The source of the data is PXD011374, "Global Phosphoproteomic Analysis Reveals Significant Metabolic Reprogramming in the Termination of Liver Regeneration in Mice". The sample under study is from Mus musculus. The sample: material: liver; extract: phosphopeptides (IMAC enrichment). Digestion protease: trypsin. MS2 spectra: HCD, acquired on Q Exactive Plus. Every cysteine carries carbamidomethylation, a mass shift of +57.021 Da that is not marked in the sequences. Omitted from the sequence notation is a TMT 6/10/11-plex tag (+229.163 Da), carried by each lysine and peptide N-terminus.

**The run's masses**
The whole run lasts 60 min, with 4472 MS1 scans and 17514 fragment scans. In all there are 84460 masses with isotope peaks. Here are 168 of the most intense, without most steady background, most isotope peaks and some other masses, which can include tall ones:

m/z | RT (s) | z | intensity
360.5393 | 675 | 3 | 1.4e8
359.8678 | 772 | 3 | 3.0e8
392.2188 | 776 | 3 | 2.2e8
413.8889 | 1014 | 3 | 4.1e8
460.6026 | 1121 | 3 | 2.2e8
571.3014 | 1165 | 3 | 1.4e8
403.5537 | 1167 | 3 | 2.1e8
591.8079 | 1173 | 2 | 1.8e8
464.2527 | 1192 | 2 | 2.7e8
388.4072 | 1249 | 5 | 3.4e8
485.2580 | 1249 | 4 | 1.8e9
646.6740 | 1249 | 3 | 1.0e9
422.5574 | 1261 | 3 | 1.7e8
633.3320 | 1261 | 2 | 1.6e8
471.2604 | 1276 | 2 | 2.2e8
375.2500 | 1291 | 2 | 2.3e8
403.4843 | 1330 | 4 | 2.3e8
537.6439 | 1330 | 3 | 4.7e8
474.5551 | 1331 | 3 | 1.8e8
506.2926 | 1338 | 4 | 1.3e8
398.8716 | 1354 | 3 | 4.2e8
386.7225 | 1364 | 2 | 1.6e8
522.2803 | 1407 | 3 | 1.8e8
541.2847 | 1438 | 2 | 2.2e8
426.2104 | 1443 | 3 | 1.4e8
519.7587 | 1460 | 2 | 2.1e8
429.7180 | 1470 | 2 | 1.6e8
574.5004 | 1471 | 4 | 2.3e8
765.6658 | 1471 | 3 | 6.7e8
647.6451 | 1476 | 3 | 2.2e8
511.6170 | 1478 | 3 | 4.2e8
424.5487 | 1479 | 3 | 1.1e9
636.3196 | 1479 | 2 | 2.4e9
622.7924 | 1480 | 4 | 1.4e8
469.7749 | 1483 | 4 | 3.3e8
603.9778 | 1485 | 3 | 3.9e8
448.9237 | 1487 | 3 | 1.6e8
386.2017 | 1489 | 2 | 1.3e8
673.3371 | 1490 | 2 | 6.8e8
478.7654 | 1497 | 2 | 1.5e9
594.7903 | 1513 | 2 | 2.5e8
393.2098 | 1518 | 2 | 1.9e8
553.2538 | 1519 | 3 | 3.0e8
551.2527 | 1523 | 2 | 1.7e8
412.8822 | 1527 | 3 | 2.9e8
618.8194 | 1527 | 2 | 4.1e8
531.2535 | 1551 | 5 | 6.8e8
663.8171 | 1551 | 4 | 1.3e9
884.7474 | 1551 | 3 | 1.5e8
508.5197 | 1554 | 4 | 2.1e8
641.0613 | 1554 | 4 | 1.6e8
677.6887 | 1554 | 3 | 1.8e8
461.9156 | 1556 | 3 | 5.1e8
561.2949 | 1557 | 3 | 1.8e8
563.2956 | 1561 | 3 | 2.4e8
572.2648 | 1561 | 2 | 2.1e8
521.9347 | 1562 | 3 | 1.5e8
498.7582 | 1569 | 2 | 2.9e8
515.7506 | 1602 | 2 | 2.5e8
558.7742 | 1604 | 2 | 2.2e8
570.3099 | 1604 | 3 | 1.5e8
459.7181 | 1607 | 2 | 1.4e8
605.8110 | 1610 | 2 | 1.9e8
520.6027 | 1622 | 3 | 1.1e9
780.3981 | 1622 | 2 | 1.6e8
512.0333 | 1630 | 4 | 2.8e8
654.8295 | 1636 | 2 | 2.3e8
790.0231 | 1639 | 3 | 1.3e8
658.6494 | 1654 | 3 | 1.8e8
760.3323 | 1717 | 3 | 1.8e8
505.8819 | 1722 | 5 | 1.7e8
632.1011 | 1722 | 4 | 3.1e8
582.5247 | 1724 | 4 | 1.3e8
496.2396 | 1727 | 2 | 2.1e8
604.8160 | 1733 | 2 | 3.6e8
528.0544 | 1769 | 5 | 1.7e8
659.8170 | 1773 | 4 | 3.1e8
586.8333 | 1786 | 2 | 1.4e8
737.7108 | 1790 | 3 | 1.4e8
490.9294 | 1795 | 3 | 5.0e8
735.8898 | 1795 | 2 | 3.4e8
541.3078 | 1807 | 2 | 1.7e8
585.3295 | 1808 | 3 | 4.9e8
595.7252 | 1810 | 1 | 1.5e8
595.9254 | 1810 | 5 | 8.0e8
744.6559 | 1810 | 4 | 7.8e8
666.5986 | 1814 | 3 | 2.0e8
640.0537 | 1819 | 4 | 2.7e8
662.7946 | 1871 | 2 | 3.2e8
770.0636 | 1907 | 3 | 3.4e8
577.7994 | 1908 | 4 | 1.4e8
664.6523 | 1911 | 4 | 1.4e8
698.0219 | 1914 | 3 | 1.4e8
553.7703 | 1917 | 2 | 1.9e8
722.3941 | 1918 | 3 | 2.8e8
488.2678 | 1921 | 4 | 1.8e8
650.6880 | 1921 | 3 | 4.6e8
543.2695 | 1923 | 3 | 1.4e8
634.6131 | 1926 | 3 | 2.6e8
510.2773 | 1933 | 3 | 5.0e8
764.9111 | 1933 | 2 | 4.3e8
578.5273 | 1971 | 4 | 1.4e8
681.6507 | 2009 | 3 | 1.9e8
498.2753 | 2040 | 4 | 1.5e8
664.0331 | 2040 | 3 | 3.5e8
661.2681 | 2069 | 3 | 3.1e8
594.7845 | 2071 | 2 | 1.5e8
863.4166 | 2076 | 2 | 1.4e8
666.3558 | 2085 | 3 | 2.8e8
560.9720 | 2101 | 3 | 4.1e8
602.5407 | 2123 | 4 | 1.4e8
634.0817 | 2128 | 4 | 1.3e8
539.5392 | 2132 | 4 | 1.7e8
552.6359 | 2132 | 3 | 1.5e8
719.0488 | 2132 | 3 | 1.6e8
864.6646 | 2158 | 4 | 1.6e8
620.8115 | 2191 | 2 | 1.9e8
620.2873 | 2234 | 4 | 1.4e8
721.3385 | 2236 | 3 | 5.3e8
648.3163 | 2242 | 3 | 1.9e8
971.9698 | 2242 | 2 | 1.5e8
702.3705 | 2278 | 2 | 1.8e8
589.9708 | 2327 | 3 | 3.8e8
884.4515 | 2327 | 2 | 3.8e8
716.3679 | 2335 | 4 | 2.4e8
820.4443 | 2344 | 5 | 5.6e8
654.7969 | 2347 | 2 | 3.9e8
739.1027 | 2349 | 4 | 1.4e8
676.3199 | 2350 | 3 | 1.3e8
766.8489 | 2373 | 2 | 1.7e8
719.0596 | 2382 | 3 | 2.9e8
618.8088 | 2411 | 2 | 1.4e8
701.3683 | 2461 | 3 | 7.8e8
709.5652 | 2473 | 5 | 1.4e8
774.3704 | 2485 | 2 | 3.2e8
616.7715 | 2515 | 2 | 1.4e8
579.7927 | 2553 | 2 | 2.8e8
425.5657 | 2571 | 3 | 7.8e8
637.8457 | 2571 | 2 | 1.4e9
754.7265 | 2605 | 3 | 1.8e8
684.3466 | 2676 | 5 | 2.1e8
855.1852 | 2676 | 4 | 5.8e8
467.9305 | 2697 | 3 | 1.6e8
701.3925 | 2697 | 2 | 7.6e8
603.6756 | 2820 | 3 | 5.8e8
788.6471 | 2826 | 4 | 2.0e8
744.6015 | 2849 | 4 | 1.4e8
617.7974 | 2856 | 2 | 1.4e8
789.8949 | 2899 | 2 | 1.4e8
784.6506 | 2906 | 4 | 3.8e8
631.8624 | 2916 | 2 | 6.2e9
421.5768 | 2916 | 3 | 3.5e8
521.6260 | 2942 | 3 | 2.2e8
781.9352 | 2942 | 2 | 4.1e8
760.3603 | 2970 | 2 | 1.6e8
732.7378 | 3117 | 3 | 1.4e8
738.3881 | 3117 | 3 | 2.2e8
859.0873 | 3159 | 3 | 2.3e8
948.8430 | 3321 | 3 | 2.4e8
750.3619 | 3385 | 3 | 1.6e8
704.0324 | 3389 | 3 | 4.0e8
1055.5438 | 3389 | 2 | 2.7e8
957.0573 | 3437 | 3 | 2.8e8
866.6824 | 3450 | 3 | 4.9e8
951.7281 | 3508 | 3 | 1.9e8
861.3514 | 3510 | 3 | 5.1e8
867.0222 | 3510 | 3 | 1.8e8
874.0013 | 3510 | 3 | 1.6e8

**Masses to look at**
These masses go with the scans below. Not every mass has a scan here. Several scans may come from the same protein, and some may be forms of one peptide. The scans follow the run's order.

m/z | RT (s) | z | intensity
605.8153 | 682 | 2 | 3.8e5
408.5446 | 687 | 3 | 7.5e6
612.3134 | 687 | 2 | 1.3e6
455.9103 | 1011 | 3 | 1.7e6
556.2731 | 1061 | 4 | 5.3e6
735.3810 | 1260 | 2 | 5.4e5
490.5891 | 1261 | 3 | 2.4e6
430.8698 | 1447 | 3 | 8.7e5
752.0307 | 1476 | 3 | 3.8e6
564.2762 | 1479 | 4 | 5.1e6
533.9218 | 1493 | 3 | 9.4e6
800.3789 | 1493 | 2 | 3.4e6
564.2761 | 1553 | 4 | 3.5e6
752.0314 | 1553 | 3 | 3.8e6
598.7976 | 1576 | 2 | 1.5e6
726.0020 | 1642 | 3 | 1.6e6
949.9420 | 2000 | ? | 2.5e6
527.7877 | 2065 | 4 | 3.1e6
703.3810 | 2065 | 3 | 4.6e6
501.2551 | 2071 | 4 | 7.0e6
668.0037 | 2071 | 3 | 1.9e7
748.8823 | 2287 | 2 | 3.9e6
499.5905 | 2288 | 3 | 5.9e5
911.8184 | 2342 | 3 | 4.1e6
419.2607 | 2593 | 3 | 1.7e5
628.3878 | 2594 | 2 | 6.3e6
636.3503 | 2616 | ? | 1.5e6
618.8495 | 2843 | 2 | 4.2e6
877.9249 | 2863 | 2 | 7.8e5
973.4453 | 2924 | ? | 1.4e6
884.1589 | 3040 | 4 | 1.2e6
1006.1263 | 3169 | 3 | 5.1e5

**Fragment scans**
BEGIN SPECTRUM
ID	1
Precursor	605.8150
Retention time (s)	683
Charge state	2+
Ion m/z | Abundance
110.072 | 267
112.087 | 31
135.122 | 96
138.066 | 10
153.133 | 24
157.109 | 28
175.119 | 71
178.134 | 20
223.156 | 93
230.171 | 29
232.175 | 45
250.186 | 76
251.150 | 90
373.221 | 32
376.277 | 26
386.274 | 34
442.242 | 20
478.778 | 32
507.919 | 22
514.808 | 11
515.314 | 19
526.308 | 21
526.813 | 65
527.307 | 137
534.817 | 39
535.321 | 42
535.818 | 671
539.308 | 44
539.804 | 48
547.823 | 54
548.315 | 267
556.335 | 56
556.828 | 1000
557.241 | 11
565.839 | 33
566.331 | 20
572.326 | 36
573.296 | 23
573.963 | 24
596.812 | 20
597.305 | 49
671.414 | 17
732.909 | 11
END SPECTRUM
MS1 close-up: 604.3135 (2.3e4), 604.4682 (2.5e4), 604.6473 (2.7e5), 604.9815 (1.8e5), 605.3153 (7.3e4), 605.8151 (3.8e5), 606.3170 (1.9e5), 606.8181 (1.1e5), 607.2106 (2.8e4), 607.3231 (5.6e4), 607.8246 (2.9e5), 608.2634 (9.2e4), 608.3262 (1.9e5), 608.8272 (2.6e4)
First choice: RERS(+79.97)PTR
Est. probability: 55%
From: Membrane-associated guanylate kinase, WW and PDZ domain-containing protein 1 (Magi1, Q6RHR9), if the peptide is right
Assignments:
112.087 → R-NH3 immonium
157.109 → y1-H2O
175.119 → y1
230.171 → whole tag
373.221 → y3
386.274 → b1
442.242 → y4-H3PO4
515.314 → b2
556.828 → precursor-H3PO4++
596.812 → precursor-H2O++
597.305 → precursor-NH3++
671.414 → b3

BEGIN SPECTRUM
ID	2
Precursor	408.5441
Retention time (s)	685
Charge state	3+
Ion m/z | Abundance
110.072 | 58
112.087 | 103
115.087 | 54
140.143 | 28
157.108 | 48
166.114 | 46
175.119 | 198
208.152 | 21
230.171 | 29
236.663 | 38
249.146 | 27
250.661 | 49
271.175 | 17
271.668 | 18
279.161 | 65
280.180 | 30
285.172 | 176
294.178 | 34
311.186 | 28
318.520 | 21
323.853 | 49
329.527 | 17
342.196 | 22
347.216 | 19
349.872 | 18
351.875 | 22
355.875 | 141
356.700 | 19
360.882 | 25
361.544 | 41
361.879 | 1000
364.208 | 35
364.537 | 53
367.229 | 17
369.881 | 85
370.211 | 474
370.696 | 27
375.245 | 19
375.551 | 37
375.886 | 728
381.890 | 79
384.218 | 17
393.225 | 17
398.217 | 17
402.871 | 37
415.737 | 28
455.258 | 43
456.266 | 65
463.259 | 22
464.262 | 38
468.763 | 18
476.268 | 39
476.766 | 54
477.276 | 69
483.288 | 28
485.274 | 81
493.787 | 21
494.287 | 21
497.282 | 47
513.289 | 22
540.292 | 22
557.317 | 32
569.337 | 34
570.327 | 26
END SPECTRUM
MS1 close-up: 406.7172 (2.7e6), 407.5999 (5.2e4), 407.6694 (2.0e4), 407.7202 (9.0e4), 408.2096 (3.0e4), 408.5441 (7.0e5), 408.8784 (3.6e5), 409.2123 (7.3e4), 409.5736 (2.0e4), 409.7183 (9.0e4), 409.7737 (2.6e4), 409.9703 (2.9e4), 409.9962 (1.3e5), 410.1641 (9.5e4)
First choice: RGGS(+79.97)PERR
Est. probability: 99%
From: Membrane-associated guanylate kinase, WW and PDZ domain-containing protein 1 (Magi1, Q6RHR9)
Assignments:
112.087 → R-NH3 immonium
157.108 → y1-H2O
166.114 → y2++
175.119 → y1
230.171 → whole tag
250.661 → b3++
279.161 → y4++
285.172 → b4-H3PO4++
370.696 → y7-H3PO4++
375.886 → precursor-H3PO4+++
398.217 → b6-H3PO4++
402.871 → precursor-NH3+++
476.268 → b7-H3PO4++
483.288 → b3-NH3
540.292 → y4-NH3
557.317 → y4
569.337 → b4-H3PO4

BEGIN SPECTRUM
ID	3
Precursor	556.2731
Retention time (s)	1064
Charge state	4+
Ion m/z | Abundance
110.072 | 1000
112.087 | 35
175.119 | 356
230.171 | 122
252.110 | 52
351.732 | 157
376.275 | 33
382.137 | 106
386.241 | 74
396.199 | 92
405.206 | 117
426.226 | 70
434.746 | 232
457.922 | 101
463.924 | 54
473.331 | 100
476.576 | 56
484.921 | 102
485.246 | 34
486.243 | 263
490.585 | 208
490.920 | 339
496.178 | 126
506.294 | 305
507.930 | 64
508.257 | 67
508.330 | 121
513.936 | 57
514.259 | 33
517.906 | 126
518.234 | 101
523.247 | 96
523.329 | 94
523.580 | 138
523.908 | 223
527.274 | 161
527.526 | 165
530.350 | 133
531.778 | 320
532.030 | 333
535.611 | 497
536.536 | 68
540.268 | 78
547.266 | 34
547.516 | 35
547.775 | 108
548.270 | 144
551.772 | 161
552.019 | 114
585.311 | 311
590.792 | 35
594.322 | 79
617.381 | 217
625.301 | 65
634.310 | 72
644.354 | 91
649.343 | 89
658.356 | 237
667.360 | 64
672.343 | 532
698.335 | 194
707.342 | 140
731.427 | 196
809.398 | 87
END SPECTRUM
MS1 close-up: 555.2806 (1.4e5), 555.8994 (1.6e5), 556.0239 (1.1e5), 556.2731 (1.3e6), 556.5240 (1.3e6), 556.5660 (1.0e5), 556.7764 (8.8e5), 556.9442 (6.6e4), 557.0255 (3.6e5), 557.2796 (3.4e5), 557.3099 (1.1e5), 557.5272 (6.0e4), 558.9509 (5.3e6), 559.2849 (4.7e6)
First choice: KDS(+79.97)QNSSQHSVSSHR
Est. probability: 50%
Alternative assignments: KDSQNSS(+79.97)QHSVSSHR (prob. 30%); KDSQNS(+79.97)SQHSVSSHR (prob. 20%)
Positional isomers that this scan does not fully resolve.
From: Membrane-associated guanylate kinase, WW and PDZ domain-containing protein 1 (Magi1, Q6RHR9)
Assignments, taking the likeliest candidate:
110.072 → H immonium
112.087 → R-NH3 immonium
175.119 → y1
230.171 → whole tag
351.732 → b2++
386.241 → b3-H3PO4++
396.199 → y7-H2O++
405.206 → y7++
426.226 → b3-H2O++
486.243 → y4
531.778 → precursor-H3PO4++++
532.030 → precursor-H3PO4++++ 13C
551.772 → precursor-H2O++++
552.019 → precursor-NH3++++
585.311 → y5
590.792 → b6-H2O++
594.322 → b7-H3PO4++
634.310 → b7-H2O++
658.356 → b8-H3PO4++
672.343 → y6
698.335 → b8-H2O++
707.342 → b8++
809.398 → y7

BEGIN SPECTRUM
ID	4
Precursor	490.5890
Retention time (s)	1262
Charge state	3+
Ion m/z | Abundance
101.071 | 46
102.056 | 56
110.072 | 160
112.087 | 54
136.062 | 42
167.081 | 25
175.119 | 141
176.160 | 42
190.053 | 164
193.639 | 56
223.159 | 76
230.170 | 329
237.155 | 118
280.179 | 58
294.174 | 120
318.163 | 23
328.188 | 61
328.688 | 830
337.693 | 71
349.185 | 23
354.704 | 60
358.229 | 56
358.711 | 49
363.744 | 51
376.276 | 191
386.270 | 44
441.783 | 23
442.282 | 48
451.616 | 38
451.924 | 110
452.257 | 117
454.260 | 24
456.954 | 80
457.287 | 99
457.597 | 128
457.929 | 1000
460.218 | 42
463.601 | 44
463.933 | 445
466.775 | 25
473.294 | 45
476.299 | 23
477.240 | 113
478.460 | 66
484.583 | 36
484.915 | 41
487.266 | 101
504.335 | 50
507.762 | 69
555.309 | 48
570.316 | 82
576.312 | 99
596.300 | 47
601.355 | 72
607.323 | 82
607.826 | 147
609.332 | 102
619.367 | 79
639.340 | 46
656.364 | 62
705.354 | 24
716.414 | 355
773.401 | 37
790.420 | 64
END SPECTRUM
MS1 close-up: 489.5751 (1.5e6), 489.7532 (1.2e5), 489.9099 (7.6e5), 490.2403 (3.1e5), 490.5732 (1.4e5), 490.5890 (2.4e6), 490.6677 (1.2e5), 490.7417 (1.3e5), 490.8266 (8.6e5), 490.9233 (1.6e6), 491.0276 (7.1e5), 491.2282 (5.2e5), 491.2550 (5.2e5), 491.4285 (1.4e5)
First choice: RSNS(+79.97)PENK
Est. probability: 99%
From: WW domain-containing adapter protein with coiled-coil (Wac, Q924H7)
Assignments:
102.056 → E immonium
112.087 → R-NH3 immonium
193.639 → b1++
230.170 → whole tag
237.155 → b2++
294.174 → b3++
328.688 → b4-H3PO4++
358.711 → y4++
376.276 → y1
386.270 → b1
457.929 → precursor-H3PO4+++
484.583 → precursor-H2O+++
484.915 → precursor-NH3+++
570.316 → b3-NH3
601.355 → y3-H2O
619.367 → y3
656.364 → b4-H3PO4
716.414 → y4
Likely also present: QEM(+15.99)QEVQSSR [z=3] - y1 175.119, y3 349.185, y4 477.240, y5 576.312, y6 705.354

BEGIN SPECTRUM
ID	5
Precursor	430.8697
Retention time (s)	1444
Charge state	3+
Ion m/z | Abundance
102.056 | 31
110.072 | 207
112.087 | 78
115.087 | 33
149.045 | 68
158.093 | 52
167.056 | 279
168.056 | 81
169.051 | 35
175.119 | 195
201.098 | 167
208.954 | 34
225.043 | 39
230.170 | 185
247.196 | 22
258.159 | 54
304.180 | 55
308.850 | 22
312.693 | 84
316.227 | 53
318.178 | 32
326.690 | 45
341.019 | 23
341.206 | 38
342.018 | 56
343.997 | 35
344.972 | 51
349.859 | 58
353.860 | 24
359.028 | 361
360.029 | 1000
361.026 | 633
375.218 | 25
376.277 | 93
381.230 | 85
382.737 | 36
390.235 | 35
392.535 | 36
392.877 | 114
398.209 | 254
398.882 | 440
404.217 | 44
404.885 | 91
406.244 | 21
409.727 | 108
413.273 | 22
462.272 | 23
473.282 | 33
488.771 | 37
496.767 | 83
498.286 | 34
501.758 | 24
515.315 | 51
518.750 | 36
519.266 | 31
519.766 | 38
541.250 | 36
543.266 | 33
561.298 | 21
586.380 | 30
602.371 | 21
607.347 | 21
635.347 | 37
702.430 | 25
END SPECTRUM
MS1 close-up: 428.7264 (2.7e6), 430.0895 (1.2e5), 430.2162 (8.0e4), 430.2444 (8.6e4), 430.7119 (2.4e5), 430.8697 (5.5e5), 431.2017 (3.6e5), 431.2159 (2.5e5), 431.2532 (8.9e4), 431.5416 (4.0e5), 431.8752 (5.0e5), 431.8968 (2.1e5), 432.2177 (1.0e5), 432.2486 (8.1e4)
First choice: no confident match

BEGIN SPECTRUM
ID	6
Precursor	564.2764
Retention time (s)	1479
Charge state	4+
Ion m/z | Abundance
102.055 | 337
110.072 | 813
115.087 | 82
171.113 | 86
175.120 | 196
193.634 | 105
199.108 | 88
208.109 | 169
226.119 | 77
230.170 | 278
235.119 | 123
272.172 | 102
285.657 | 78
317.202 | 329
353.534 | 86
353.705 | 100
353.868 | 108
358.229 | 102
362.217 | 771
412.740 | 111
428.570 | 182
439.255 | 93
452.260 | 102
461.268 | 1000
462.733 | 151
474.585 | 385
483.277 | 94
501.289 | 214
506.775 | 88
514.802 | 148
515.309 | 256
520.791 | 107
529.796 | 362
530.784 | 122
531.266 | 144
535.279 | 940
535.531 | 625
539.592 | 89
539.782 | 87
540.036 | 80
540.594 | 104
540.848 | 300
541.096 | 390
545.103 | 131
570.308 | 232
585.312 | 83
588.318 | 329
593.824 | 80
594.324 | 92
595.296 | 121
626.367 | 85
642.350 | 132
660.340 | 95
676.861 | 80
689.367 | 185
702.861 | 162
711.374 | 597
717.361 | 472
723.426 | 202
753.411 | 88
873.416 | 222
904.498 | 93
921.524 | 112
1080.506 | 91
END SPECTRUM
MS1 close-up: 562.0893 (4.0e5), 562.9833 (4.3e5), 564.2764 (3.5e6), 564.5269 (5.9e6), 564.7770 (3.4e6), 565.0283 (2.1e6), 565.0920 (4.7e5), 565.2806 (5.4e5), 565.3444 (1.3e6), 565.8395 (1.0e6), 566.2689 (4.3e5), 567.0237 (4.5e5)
First choice: SPSSESS(+79.97)PQHPTPPTRPR
Est. probability: 95%
From: Dual specificity mitogen-activated protein kinase kinase 7 (Map2k7, Q8CE90)
Assignments:
102.055 → E immonium
110.072 → H immonium
171.113 → internal PT-CO
175.120 → y1
199.108 → internal PT
226.119 → internal PQ
230.170 → whole tag
235.119 → internal HP
272.172 → y2
317.202 → b1
353.534 → y9+++
353.705 → y6-NH3++
353.868 → y9+++ 13C
362.217 → y6++
412.740 → y7++
428.570 → y11+++
452.260 → y8-H2O++
461.268 → y8++
483.277 → b3-H2O
501.289 → b3
520.791 → y9-H2O++
529.796 → y9++
539.782 → precursor-H3PO4++++
540.036 → precursor-H3PO4++++ 13C
570.308 → b4-H2O
585.312 → y10-NH3++
588.318 → b4
593.824 → y10++
594.324 → y10++ 13C
626.367 → y5
642.350 → y11++
676.861 → y12-H3PO4++
689.367 → a5
717.361 → b5
723.426 → y6
873.416 → b7-H3PO4
904.498 → y8-NH3
921.524 → y8

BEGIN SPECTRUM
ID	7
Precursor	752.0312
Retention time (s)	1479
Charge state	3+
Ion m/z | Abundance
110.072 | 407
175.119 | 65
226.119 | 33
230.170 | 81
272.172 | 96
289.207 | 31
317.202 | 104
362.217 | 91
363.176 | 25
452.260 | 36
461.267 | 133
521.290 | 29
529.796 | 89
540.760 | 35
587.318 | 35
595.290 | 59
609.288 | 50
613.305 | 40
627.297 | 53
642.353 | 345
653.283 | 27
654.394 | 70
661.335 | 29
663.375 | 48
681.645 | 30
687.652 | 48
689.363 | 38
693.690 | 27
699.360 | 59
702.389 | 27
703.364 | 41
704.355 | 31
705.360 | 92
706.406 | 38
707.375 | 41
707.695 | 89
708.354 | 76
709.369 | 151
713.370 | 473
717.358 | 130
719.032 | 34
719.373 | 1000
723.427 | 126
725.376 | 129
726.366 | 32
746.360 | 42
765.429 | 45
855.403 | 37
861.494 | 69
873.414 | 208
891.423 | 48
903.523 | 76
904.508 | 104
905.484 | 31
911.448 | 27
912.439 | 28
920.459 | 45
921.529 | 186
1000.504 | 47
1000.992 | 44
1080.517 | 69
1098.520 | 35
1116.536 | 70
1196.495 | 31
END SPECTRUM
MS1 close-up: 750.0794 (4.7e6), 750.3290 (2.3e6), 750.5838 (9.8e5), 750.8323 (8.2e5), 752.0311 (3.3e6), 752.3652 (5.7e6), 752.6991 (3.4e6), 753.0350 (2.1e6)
Same neutral mass as scan 6, at another charge and at about the same time. Shared peaks include that scan's y1, y2, y6, y6++, y8, y8++, y9++ and y11++.
First choice: SPSSESS(+79.97)PQHPTPPTRPR
Est. probability: 80%
Alternative assignments: SPSSES(+79.97)SPQHPTPPTRPR (prob. 10%)
Positional isomers that this scan does not fully resolve.
From: Dual specificity mitogen-activated protein kinase kinase 7 (Map2k7, Q8CE90)
Assignments, taking the likeliest candidate:
110.072 → H immonium
175.119 → y1
226.119 → internal PQ
230.170 → whole tag
272.172 → y2
289.207 → a1
317.202 → b1
362.217 → y6++
363.176 → internal PQH
452.260 → y8-H2O++
461.267 → y8++
529.796 → y9++
642.353 → y11++
689.363 → a5
706.406 → y6-NH3
717.358 → b5
719.373 → precursor-H3PO4+++
723.427 → y6
746.360 → precursor-NH3+++
873.414 → b7-H3PO4
903.523 → y8-H2O
904.508 → y8-NH3
920.459 → y17-H3PO4++
921.529 → y8
1098.520 → b9-H3PO4
1196.495 → b9

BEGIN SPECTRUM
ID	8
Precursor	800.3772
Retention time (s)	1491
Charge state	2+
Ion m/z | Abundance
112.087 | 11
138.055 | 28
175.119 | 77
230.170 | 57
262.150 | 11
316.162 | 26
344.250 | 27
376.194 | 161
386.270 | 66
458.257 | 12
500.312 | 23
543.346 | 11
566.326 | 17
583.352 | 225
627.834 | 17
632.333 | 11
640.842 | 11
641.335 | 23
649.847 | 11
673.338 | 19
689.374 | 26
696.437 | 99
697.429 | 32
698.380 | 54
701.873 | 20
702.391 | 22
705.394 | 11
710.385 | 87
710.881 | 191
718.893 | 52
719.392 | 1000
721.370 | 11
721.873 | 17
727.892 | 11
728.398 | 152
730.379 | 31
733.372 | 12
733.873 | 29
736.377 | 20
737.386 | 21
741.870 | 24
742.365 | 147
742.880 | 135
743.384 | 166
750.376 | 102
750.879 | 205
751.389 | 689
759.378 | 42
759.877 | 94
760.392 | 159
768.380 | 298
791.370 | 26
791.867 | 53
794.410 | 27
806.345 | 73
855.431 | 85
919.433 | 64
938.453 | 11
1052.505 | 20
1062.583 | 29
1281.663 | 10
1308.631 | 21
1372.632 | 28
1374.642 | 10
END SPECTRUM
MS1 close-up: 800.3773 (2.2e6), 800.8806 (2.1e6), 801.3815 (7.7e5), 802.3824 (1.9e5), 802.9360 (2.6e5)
First choice: RNT(+79.97)LPAM(+15.99)DNSR
Est. probability: 99%
From: GRB2-associated-binding protein 2 (Gab2, Q9Z1S8)
Assignments:
112.087 → R-NH3 immonium
175.119 → y1
230.170 → whole tag
262.150 → y2
376.194 → y3
386.270 → b1
500.312 → b2
583.352 → b3-H3PO4
696.437 → b4-H3PO4
751.389 → precursor-H3PO4++
768.380 → precursor-CH4SO++
791.370 → precursor-H2O++
791.867 → precursor-NH3++
794.410 → b4
806.345 → y7
855.431 → y8-CH4SO
919.433 → y8

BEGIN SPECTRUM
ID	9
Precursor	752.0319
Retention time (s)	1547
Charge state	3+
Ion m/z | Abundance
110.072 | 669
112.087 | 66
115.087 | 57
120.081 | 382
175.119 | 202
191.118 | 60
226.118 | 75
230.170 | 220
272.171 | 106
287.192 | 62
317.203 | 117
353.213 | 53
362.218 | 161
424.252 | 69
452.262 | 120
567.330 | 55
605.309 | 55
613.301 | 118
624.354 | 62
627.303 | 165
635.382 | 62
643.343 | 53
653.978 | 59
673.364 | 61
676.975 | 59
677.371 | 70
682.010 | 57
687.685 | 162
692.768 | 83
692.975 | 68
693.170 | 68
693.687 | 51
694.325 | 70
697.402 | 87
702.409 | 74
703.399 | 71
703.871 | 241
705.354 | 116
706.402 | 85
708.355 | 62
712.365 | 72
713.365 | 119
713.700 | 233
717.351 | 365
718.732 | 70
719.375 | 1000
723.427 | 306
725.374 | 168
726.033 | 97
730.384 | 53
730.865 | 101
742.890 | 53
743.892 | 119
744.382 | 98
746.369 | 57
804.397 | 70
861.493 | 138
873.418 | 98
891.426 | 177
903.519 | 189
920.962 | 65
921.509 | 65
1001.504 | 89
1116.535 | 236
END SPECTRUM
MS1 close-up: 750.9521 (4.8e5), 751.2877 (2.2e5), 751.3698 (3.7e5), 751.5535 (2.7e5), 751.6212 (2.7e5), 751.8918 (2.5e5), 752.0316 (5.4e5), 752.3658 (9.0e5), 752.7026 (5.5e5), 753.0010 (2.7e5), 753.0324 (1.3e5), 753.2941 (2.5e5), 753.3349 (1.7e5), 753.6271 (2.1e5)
Same neutral mass as scan 6, in a different charge state. A modification may sit on another residue here, which would move the fragments between the two sites. Recurring here: scan 6's b1, y1, y2, y6 and y6++.
First choice: SPSSESSPQHPT(+79.97)PPTRPR
Est. probability: 99%
From: Dual specificity mitogen-activated protein kinase kinase 7 (Map2k7, Q8CE90)
Assignments:
110.072 → H immonium
112.087 → R-NH3 immonium
175.119 → y1
226.118 → internal PQ
230.170 → whole tag
272.171 → y2
317.203 → b1
353.213 → y6-H2O++
362.218 → y6++
452.262 → y8-H3PO4++
627.303 → b10++
706.402 → y6-NH3
719.375 → precursor-H3PO4+++
723.427 → y6
804.397 → b6
873.418 → b7-H2O
891.426 → b7
903.519 → y8-H3PO4
1001.504 → y8
1116.535 → b9

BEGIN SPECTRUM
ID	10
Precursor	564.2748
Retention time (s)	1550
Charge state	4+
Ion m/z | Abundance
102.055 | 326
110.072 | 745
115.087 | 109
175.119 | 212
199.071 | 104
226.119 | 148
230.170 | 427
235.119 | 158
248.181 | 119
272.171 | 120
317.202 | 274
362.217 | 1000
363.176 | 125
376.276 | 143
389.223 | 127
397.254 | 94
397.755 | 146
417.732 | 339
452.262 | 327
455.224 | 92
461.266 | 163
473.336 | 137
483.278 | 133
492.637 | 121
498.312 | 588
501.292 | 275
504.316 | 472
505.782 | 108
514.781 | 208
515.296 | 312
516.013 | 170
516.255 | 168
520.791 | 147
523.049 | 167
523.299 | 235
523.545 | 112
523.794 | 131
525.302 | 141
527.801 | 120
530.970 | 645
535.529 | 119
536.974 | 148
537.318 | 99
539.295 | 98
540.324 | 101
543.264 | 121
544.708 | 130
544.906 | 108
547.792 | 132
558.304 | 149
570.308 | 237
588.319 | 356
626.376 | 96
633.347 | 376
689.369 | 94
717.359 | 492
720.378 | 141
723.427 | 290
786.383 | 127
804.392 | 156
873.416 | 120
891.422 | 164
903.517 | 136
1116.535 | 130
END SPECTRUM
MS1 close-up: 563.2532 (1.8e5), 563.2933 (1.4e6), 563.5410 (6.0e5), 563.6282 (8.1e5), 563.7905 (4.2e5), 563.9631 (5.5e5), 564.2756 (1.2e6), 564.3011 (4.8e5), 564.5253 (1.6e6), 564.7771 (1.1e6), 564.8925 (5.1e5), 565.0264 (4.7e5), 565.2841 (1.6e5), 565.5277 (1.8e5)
Same neutral mass as scan 9, at another charge and at about the same time. Shared peaks include scan 9's b1, b6, b7, b9, y1, y2, y6 and y6++.
First choice: SPSSESSPQHPT(+79.97)PPTRPR
Est. probability: 99%
From: Dual specificity mitogen-activated protein kinase kinase 7 (Map2k7, Q8CE90)
Assignments:
102.055 → E immonium
110.072 → H immonium
175.119 → y1
226.119 → internal PQ
230.170 → whole tag
235.119 → internal HP
272.171 → y2
317.202 → b1
362.217 → y6++
363.176 → internal PQH
452.262 → y8-H3PO4++
455.224 → y11+++
483.278 → b3-H2O
501.292 → b3
520.791 → y9-H3PO4++
570.308 → b4-H2O
588.319 → b4
626.376 → y5
633.347 → y11-H3PO4++
689.369 → a5
717.359 → b5
720.378 → y13-H3PO4++
723.427 → y6
786.383 → b6-H2O
804.392 → b6
873.416 → b7-H2O
891.422 → b7
903.517 → y8-H3PO4
1116.535 → b9

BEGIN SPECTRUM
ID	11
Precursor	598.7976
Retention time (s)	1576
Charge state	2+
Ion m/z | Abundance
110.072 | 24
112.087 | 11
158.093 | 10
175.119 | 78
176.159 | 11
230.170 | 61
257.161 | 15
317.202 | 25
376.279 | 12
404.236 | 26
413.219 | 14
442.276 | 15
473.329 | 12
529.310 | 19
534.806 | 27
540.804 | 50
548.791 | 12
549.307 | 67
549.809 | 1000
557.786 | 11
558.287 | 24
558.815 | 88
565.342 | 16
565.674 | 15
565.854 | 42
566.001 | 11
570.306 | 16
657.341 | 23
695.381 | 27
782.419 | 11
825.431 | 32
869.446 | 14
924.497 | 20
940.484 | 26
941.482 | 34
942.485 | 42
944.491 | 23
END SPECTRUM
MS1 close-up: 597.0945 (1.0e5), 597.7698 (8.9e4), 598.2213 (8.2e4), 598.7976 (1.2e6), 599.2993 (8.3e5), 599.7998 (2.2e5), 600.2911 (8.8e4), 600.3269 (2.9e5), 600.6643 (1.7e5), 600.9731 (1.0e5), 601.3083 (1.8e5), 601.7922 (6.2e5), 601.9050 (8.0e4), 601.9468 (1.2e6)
First choice: SSPS(+79.97)SPAVR
Est. probability: 85%
Alternative assignments: SSPSS(+79.97)PAVR (prob. 5%); SS(+79.97)PSSPAVR (prob. 5%)
Positional isomers that this scan does not fully resolve.
From: Trafficking protein particle complex subunit 14 (Trappc14, Q3UTZ3)
Assignments, taking the likeliest candidate:
112.087 → R-NH3 immonium
158.093 → y1-NH3
175.119 → y1
230.170 → whole tag
257.161 → y2-NH3
317.202 → b1
404.236 → b2
442.276 → y4
529.310 → y5
549.809 → precursor-H3PO4++
570.306 → b4-H3PO4
657.341 → b5-H3PO4
695.381 → y7-H3PO4
782.419 → y8-H3PO4
825.431 → b7-H3PO4
924.497 → b8-H3PO4

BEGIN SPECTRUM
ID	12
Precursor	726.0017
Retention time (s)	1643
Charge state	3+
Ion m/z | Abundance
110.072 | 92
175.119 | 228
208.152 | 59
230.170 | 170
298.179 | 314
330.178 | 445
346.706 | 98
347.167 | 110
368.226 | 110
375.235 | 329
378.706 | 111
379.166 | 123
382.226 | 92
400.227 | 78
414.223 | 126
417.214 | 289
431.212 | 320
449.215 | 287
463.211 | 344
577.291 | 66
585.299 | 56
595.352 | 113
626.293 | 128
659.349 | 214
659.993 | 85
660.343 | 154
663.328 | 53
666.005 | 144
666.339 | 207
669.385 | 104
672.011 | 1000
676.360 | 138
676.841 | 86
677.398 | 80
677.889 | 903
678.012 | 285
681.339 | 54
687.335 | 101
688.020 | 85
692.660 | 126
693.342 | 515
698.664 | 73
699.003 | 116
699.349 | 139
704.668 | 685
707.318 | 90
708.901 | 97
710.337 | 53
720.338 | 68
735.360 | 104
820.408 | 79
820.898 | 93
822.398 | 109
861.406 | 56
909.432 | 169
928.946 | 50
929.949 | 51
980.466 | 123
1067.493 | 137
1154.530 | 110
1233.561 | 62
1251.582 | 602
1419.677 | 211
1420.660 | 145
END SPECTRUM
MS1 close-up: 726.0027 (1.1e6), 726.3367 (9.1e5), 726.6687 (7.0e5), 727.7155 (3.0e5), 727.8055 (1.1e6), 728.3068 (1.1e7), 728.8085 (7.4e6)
First choice: M(+15.99)RGS(+79.97)PAPSSASSSASDLSR
Est. probability: 99%
From: COP9 signalosome complex subunit 1 (Gps1, G3UXW9)
Assignments:
175.119 → y1
230.170 → whole tag
330.178 → b4-H3PO4++
375.235 → y3
378.706 → b5-H3PO4++
379.166 → b4++
414.223 → b6-H3PO4++
463.211 → b6++
577.291 → y5
585.299 → b10-H3PO4++
626.293 → y13++
659.349 → b4-H3PO4
693.342 → precursor-H3PO4+++
704.668 → precursor-CH4SO+++
710.337 → y15++
735.360 → y7
822.398 → y8
909.432 → y9
980.466 → y10
1067.493 → y11
1154.530 → y12
1233.561 → y13-H2O
1251.582 → y13
1419.677 → y15

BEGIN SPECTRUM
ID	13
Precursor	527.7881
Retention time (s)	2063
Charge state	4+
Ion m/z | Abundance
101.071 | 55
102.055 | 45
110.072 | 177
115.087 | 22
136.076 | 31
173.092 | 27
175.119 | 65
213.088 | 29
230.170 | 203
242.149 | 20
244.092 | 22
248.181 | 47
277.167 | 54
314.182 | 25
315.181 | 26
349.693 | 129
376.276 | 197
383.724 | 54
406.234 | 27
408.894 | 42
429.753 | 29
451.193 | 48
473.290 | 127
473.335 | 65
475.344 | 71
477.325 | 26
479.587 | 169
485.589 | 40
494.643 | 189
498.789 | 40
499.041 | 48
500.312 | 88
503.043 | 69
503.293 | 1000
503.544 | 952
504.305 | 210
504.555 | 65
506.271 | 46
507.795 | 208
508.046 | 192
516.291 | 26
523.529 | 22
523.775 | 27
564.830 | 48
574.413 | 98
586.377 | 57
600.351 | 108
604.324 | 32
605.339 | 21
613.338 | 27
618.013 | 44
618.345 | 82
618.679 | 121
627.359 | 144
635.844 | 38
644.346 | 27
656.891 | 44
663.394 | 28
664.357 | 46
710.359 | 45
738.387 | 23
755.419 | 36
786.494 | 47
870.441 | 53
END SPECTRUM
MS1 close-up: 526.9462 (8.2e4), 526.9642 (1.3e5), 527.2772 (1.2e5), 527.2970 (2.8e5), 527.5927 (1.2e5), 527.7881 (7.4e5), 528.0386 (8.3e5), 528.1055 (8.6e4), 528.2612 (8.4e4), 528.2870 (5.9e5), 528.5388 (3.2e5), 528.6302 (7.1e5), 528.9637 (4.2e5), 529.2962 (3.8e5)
First choice: GREGS(+79.97)LAEGRPDVVK
Est. probability: 99%
From: Breast cancer anti-estrogen resistance protein 3 homolog (Bcar3, Q9QZK2)
Assignments:
102.055 → E immonium
230.170 → whole tag
315.181 → b4++
349.693 → b5-H3PO4++
376.276 → y1
406.234 → b6-H3PO4++
475.344 → y2
500.312 → y7++
503.293 → precursor-H3PO4++++
503.544 → precursor-H3PO4++++ 13C
506.271 → b8-H3PO4++
523.529 → precursor-NH3++++
523.775 → precursor-NH3++++ 13C
564.830 → y8++
574.413 → y3
600.351 → y9++
656.891 → y10++
786.494 → y5

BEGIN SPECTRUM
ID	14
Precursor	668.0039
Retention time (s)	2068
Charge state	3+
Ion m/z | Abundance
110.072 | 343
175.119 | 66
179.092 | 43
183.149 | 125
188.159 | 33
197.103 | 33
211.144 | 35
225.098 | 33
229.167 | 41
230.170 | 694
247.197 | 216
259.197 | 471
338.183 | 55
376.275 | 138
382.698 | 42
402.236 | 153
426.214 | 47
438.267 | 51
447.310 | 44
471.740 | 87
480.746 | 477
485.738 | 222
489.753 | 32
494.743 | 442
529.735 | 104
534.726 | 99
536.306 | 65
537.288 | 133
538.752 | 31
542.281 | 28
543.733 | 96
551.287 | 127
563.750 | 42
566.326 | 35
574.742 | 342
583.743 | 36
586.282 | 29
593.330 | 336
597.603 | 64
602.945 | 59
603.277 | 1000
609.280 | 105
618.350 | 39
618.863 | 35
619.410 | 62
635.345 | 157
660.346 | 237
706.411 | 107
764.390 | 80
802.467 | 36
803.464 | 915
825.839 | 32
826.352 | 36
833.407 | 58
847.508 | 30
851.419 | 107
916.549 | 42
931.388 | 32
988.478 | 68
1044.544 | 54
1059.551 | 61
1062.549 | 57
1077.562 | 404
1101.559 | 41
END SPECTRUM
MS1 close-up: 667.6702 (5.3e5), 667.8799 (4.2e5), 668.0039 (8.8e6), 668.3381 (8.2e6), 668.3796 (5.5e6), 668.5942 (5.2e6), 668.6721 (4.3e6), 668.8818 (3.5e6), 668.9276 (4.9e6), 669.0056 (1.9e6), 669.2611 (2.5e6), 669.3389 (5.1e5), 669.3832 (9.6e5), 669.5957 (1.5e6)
First choice: AHQS(+79.97)ESHLPIGCK
Est. probability: 95%
From: Breast cancer anti-estrogen resistance protein 3 homolog (Bcar3, Q9QZK2)
Assignments:
110.072 → H immonium
230.170 → whole tag
338.183 → internal SHL
376.275 → y1
382.698 → b5-H3PO4++
402.236 → y5++
426.214 → b6-H3PO4++
438.267 → b2
494.743 → b7-H3PO4++
534.726 → b7-H2O++
536.306 → y2
543.733 → b7++
551.287 → b8-H3PO4++
566.326 → b3
593.330 → y3
635.345 → y9++
706.411 → y4
764.390 → b5-H3PO4
803.464 → y5
916.549 → y6
931.388 → b6-H2O
988.478 → b7-H3PO4
1101.559 → b8-H3PO4

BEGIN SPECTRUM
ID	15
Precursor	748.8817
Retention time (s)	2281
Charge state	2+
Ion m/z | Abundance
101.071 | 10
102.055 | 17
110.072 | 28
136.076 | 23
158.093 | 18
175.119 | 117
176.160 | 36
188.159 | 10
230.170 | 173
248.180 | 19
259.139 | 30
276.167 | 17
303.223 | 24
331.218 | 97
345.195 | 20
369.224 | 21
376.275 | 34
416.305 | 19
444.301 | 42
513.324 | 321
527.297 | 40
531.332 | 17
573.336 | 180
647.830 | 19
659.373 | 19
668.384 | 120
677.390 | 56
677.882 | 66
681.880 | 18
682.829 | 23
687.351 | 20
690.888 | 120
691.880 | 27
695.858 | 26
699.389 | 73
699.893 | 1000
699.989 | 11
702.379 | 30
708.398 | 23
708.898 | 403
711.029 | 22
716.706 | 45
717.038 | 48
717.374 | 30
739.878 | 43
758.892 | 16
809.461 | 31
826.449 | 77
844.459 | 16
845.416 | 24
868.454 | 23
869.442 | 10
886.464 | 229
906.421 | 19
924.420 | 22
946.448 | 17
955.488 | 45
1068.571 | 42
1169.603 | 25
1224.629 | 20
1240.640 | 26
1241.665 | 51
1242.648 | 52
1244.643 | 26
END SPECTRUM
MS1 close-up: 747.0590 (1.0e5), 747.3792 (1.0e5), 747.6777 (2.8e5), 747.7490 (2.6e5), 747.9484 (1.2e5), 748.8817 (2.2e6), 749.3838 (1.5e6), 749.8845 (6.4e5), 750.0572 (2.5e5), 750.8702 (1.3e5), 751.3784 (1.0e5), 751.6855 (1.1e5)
First choice: TLS(+79.97)PSEPTVTR
Est. probability: 99%
From: Uncharacterized protein C15orf39 homolog (Q3TEI4)
Assignments:
102.055 → E immonium
158.093 → y1-NH3
175.119 → y1
230.170 → whole tag
259.139 → y2-NH3
276.167 → y2
303.223 → a1
331.218 → b1
416.305 → a2
444.301 → b2
513.324 → b3-H3PO4
573.336 → y5
699.893 → precursor-H3PO4++
702.379 → y6
739.878 → precursor-H2O++
826.449 → b6-H3PO4
868.454 → y8-H2O
869.442 → y8-NH3
886.464 → y8
906.421 → b6-H2O
924.420 → b6
955.488 → y9-H3PO4
1068.571 → y10-H3PO4

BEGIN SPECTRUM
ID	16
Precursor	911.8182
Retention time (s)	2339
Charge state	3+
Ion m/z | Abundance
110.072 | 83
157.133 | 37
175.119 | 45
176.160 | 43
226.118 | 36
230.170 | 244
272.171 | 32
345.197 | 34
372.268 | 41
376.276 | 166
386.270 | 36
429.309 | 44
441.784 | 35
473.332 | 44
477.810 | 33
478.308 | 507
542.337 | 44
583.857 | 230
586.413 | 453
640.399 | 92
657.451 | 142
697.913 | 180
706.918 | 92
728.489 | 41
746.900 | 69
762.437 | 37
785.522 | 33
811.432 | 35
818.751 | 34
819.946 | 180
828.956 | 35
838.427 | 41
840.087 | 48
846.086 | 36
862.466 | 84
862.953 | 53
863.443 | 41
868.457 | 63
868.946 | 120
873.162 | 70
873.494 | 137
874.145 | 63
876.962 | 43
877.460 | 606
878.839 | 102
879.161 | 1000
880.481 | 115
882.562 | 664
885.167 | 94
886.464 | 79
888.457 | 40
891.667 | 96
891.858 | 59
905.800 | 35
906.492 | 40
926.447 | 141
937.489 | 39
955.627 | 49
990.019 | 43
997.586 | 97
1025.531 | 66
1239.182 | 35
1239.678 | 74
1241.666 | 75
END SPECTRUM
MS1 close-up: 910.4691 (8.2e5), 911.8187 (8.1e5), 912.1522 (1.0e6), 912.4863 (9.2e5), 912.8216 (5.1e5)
First choice: RKPDQT(+79.97)LDEDDPGAAPLK
Est. probability: 99%
From: Basigin (Bsg, P18572)
Assignments:
226.118 → internal PGA
230.170 → whole tag
372.268 → b2++
376.276 → y1
386.270 → b1
441.784 → y7++
478.308 → b4++
542.337 → b5++
583.857 → b6-H3PO4++
586.413 → y3
640.399 → b7-H3PO4++
657.451 → y4
697.913 → b8-H3PO4++
728.489 → y5
746.900 → b8++
762.437 → b9-H3PO4++
811.432 → b9++
819.946 → b10-H3PO4++
868.946 → b10++
877.460 → b11-H3PO4++
879.161 → precursor-H3PO4+++
882.562 → y7
926.447 → b11++
990.019 → b14-H3PO4++
997.586 → y8
1025.531 → b15-H3PO4++
1241.666 → y10

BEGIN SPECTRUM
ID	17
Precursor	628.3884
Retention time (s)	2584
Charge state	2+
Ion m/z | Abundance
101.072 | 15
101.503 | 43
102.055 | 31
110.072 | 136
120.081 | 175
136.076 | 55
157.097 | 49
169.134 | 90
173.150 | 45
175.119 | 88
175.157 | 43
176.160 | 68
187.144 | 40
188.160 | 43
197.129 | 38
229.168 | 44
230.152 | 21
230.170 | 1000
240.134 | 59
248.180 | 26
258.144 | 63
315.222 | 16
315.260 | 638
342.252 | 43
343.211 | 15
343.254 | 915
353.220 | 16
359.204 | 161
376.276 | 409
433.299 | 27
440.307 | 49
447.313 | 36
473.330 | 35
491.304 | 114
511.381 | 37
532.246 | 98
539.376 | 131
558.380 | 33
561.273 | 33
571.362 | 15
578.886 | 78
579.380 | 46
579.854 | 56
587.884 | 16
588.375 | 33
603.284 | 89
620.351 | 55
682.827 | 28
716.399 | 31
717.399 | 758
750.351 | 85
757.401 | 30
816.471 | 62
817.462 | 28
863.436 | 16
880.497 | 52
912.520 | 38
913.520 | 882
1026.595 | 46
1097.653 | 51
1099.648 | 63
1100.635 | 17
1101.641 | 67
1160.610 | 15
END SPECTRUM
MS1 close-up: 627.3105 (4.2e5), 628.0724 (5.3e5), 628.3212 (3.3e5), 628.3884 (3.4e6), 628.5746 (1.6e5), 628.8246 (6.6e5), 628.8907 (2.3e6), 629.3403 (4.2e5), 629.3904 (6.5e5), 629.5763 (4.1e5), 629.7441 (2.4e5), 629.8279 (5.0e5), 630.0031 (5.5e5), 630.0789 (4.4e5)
First choice: IPVPEDK
Est. probability: 90%
From: ATP synthase peripheral stalk subunit d, mitochondrial (Atp5pd, Q9DCX2)
Assignments:
102.055 → E immonium
169.134 → internal PV-CO
197.129 → internal PV
230.170 → whole tag
315.260 → a1
343.254 → b1
359.204 → y4++
376.276 → y1
440.307 → b2
491.304 → y2
511.381 → a3
539.376 → b3
620.351 → y3
717.399 → y4
816.471 → y5
880.497 → b6
913.520 → y6

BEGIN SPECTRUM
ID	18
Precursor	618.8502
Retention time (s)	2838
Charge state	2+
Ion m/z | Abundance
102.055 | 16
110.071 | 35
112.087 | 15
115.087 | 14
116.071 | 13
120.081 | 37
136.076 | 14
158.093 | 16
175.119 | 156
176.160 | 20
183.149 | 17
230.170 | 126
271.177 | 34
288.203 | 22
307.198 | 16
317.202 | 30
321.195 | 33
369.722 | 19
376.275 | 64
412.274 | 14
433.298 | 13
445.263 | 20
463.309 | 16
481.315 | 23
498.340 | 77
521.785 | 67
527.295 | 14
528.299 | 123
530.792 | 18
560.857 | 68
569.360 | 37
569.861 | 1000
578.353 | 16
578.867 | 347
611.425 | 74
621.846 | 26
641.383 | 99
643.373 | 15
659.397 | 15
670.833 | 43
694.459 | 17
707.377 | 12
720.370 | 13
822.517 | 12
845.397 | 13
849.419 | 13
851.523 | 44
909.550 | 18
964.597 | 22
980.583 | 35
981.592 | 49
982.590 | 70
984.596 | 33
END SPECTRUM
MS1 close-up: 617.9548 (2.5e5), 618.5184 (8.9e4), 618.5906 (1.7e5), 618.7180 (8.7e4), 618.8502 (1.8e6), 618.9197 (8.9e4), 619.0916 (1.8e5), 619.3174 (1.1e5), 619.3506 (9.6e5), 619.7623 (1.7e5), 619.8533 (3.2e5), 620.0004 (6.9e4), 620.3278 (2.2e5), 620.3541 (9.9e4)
First choice: SQT(+79.97)LPIIR
Est. probability: 99%
From: Dedicator of cytokinesis protein 10 (Dock10, Q8BZN6)
Assignments:
112.087 → R-NH3 immonium
158.093 → y1-NH3
175.119 → y1
230.170 → whole tag
271.177 → y2-NH3
288.203 → y2
317.202 → b1
445.263 → b2
481.315 → y4-NH3
498.340 → y4
528.299 → b3-H3PO4
569.861 → precursor-H3PO4++
611.425 → y5
641.383 → b4-H3PO4
694.459 → y6-H3PO4
822.517 → y7-H3PO4
851.523 → b6-H3PO4
964.597 → b7-H3PO4

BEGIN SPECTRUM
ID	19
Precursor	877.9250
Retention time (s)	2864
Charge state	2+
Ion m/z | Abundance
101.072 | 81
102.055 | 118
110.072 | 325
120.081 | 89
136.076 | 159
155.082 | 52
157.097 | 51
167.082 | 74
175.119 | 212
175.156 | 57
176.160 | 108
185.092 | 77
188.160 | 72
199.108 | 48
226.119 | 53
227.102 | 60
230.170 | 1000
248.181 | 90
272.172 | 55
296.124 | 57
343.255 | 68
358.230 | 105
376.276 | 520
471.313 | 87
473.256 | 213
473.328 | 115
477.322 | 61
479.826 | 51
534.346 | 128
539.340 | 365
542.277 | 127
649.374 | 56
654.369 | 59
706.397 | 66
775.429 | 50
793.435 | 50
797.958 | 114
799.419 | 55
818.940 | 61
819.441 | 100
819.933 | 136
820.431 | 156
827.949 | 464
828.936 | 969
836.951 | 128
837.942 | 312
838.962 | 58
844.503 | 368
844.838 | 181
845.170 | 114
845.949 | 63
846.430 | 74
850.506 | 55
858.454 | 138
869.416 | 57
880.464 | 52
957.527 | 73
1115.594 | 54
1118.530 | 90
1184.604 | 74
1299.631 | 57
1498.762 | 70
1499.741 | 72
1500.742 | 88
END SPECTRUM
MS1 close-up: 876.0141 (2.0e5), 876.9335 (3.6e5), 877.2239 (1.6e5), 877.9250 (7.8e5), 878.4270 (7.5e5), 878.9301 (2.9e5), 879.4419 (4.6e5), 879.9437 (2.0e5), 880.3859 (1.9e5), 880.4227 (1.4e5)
First choice: QDS(+79.97)SAVGFDYK
Est. probability: 98%
From: Src substrate cortactin (Cttn, Q60598)
Assignments:
101.072 → Q immonium
120.081 → F immonium
136.076 → Y immonium
230.170 → whole tag
358.230 → b1
376.276 → y1
473.256 → b2
539.340 → y2
542.277 → b3-H3PO4
654.369 → y3
799.419 → b6-H3PO4
828.936 → precursor-H3PO4++
858.454 → y5
869.416 → precursor-NH3++
957.527 → y6
1115.594 → y8
1118.530 → b9-H3PO4

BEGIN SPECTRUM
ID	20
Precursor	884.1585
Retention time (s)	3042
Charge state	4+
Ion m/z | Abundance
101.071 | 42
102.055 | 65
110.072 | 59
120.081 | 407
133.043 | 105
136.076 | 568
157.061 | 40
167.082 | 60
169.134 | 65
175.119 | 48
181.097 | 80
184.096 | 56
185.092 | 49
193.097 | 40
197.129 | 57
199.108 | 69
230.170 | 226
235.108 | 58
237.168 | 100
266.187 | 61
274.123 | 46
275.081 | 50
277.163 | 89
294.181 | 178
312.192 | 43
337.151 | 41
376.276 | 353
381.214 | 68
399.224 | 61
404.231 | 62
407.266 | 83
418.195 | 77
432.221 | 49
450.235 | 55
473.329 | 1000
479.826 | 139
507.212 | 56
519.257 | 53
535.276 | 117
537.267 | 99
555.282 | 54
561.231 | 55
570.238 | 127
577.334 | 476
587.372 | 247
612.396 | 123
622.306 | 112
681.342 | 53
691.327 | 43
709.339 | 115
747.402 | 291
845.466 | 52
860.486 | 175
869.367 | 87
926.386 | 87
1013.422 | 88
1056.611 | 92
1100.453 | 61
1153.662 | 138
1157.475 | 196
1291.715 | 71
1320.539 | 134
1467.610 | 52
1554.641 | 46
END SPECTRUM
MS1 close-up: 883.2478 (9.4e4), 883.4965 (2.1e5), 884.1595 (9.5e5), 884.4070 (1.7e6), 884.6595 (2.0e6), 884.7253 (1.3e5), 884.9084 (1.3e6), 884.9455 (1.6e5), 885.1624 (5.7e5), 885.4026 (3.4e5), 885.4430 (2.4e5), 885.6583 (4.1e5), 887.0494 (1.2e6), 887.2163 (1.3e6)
First choice: SSMSSCGSSGYFSSS(+79.97)PTLSSSPPVLCNPK
Est. probability: 50%
Alternative assignments: SSMSSCGSSGYFSSSPTLSSS(+79.97)PPVLCNPK (prob. 15%); SSMSSCGSSGYFSS(+79.97)SPTLSSSPPVLCNPK (prob. 10%); SSMSSCGSSGYFSSSPTLS(+79.97)SSPPVLCNPK (prob. 10%)
Positional isomers that this scan does not fully resolve.
From: DEP domain-containing mTOR-interacting protein (Deptor, Q570Y9)
Assignments, taking the likeliest candidate:
120.081 → F immonium
133.043 → C(cam) immonium
136.076 → Y immonium
167.082 → internal SP-H2O
169.134 → internal PV-CO
181.097 → internal PT-H2O
185.092 → internal SP
197.129 → internal PV
199.108 → internal PT
230.170 → whole tag
235.108 → internal FS
237.168 → y2++
274.123 → internal LC
275.081 → internal CN
294.181 → internal PPV
312.192 → internal PTL
376.276 → y1
381.214 → internal SPPV
399.224 → internal PTLS
404.231 → b2
407.266 → internal PPVL
473.329 → y2
535.276 → b3
577.334 → y8++
587.372 → y3
622.306 → b4
681.342 → a5
691.327 → b5-H2O
709.339 → b5
747.402 → y4
860.486 → y5
869.367 → b6
926.386 → b7
1013.422 → b8
1056.611 → y7
1100.453 → b9
1153.662 → y8
1157.475 → b10
1320.539 → b11
1467.610 → b12
1554.641 → b13

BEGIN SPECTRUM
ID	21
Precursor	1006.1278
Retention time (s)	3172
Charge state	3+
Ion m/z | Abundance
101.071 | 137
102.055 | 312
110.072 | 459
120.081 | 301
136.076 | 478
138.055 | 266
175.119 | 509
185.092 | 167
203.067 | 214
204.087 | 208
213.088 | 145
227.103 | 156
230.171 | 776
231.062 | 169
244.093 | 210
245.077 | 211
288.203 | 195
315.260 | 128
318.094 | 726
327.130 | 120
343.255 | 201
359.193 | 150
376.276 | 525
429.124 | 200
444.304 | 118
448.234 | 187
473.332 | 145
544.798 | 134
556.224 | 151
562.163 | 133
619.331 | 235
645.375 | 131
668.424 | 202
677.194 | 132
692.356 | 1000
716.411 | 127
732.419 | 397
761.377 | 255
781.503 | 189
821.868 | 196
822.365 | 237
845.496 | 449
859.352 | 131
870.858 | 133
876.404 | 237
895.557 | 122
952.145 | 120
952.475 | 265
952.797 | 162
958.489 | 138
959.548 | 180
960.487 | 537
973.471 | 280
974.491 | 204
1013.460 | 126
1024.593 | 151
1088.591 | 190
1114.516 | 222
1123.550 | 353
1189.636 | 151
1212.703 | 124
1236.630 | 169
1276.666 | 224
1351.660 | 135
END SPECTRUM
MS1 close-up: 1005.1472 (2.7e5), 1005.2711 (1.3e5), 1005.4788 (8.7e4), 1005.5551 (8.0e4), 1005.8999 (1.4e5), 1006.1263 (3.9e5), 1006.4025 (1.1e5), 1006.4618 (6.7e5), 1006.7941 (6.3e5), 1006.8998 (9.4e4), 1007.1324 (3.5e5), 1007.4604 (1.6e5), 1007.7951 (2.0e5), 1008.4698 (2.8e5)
First choice: LM(+15.99)ELLNETSPSSQETHDS(+79.97)PFCLR
Est. probability: 99%
From: DEP domain-containing mTOR-interacting protein (Deptor, Q570Y9)
Assignments:
101.071 → Q immonium
102.055 → E immonium
110.072 → H immonium
120.081 → F immonium
175.119 → y1
185.092 → internal SP
230.171 → whole tag
244.093 → internal NE
288.203 → y2
315.260 → a1
343.255 → b1
448.234 → y3
556.224 → y8++
619.331 → b3
692.356 → y5
732.419 → b4
761.377 → y6-H3PO4
781.503 → b5-CH4SO
821.868 → y14-H3PO4++
822.365 → y14-H3PO4++ 13C
845.496 → b5
859.352 → y6
870.858 → y14++
876.404 → y7-H3PO4
959.548 → b6
973.471 → precursor-H3PO4+++
1013.460 → y8-H3PO4
1024.593 → b7-CH4SO
1088.591 → b7
1114.516 → y9-H3PO4
1189.636 → b8
1276.666 → b9

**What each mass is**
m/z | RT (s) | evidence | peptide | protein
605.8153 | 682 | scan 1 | RERS(+79.97)PTR (uncertain) | Magi1, if the peptide is right
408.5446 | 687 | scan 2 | RGGS(+79.97)PERR | Magi1
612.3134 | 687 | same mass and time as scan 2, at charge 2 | RGGS(+79.97)PERR | Magi1
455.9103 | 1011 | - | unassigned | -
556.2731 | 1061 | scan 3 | KDS(+79.97)QNSSQHSVSSHR (site uncertain) | Magi1
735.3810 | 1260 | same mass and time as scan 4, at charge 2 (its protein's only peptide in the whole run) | RSNS(+79.97)PENK | Wac (rests on one peptide)
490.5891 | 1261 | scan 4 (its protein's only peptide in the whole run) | RSNS(+79.97)PENK | Wac (rests on one peptide)
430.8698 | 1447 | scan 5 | unassigned | -
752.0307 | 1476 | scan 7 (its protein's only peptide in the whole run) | SPSSESS(+79.97)PQHPTPPTRPR (site uncertain) | Map2k7 (rests on one peptide)
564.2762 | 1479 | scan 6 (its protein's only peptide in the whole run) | SPSSESS(+79.97)PQHPTPPTRPR | Map2k7 (rests on one peptide)
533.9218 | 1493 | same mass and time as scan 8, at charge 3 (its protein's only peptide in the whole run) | RNT(+79.97)LPAM(+15.99)DNSR | Gab2 (rests on one peptide)
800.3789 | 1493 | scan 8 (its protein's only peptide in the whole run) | RNT(+79.97)LPAM(+15.99)DNSR | Gab2 (rests on one peptide)
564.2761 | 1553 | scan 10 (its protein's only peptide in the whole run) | SPSSESSPQHPT(+79.97)PPTRPR | Map2k7 (rests on one peptide)
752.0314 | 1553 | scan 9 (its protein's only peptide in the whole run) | SPSSESSPQHPT(+79.97)PPTRPR | Map2k7 (rests on one peptide)
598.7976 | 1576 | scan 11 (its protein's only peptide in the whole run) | SSPS(+79.97)SPAVR (site uncertain) | Trappc14 (rests on one peptide)
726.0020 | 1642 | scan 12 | M(+15.99)RGS(+79.97)PAPSSASSSASDLSR | Gps1
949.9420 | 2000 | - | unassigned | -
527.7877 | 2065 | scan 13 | GREGS(+79.97)LAEGRPDVVK | Bcar3
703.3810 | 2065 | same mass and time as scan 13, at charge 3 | GREGS(+79.97)LAEGRPDVVK | Bcar3
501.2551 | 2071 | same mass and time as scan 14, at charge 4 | AHQS(+79.97)ESHLPIGCK | Bcar3
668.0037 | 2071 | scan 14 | AHQS(+79.97)ESHLPIGCK | Bcar3
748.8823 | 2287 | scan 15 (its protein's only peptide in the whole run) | TLS(+79.97)PSEPTVTR | Uncharacterized protein C15orf39 homolog (Q3TEI4) (rests on one peptide)
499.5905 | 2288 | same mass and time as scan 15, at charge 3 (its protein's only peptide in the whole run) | TLS(+79.97)PSEPTVTR | Uncharacterized protein C15orf39 homolog (Q3TEI4) (rests on one peptide)
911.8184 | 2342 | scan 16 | RKPDQT(+79.97)LDEDDPGAAPLK | Bsg
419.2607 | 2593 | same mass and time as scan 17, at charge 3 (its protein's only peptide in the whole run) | IPVPEDK | Atp5pd (rests on one peptide)
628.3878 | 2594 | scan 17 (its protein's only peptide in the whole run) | IPVPEDK | Atp5pd (rests on one peptide)
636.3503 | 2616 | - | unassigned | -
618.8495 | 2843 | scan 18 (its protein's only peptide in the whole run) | SQT(+79.97)LPIIR | Dock10 (rests on one peptide)
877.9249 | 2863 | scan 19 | QDS(+79.97)SAVGFDYK | Cttn
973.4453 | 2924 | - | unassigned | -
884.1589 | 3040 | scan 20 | SSMSSCGSSGYFSSS(+79.97)PTLSSSPPVLCNPK (site uncertain) | Deptor
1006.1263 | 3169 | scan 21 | LM(+15.99)ELLNETSPSSQETHDS(+79.97)PFCLR | Deptor

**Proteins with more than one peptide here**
- Scans 2 and 3: 2 peptides of Membrane-associated guanylate kinase, WW and PDZ domain-containing protein 1 (Magi1, Q6RHR9). These scans cover residues 731-745 and 1397-1404 of its 1471 residues. Scan 1 may belong here too.
- Scans 13 and 14: 2 peptides of Breast cancer anti-estrogen resistance protein 3 homolog (Bcar3, Q9QZK2). These scans cover residues 267-281 and 330-342 of its 820 residues.
- Scans 20 and 21: 2 peptides of DEP domain-containing mTOR-interacting protein (Deptor, Q570Y9). These scans cover residues 227-249 and 279-307 of its 409 residues.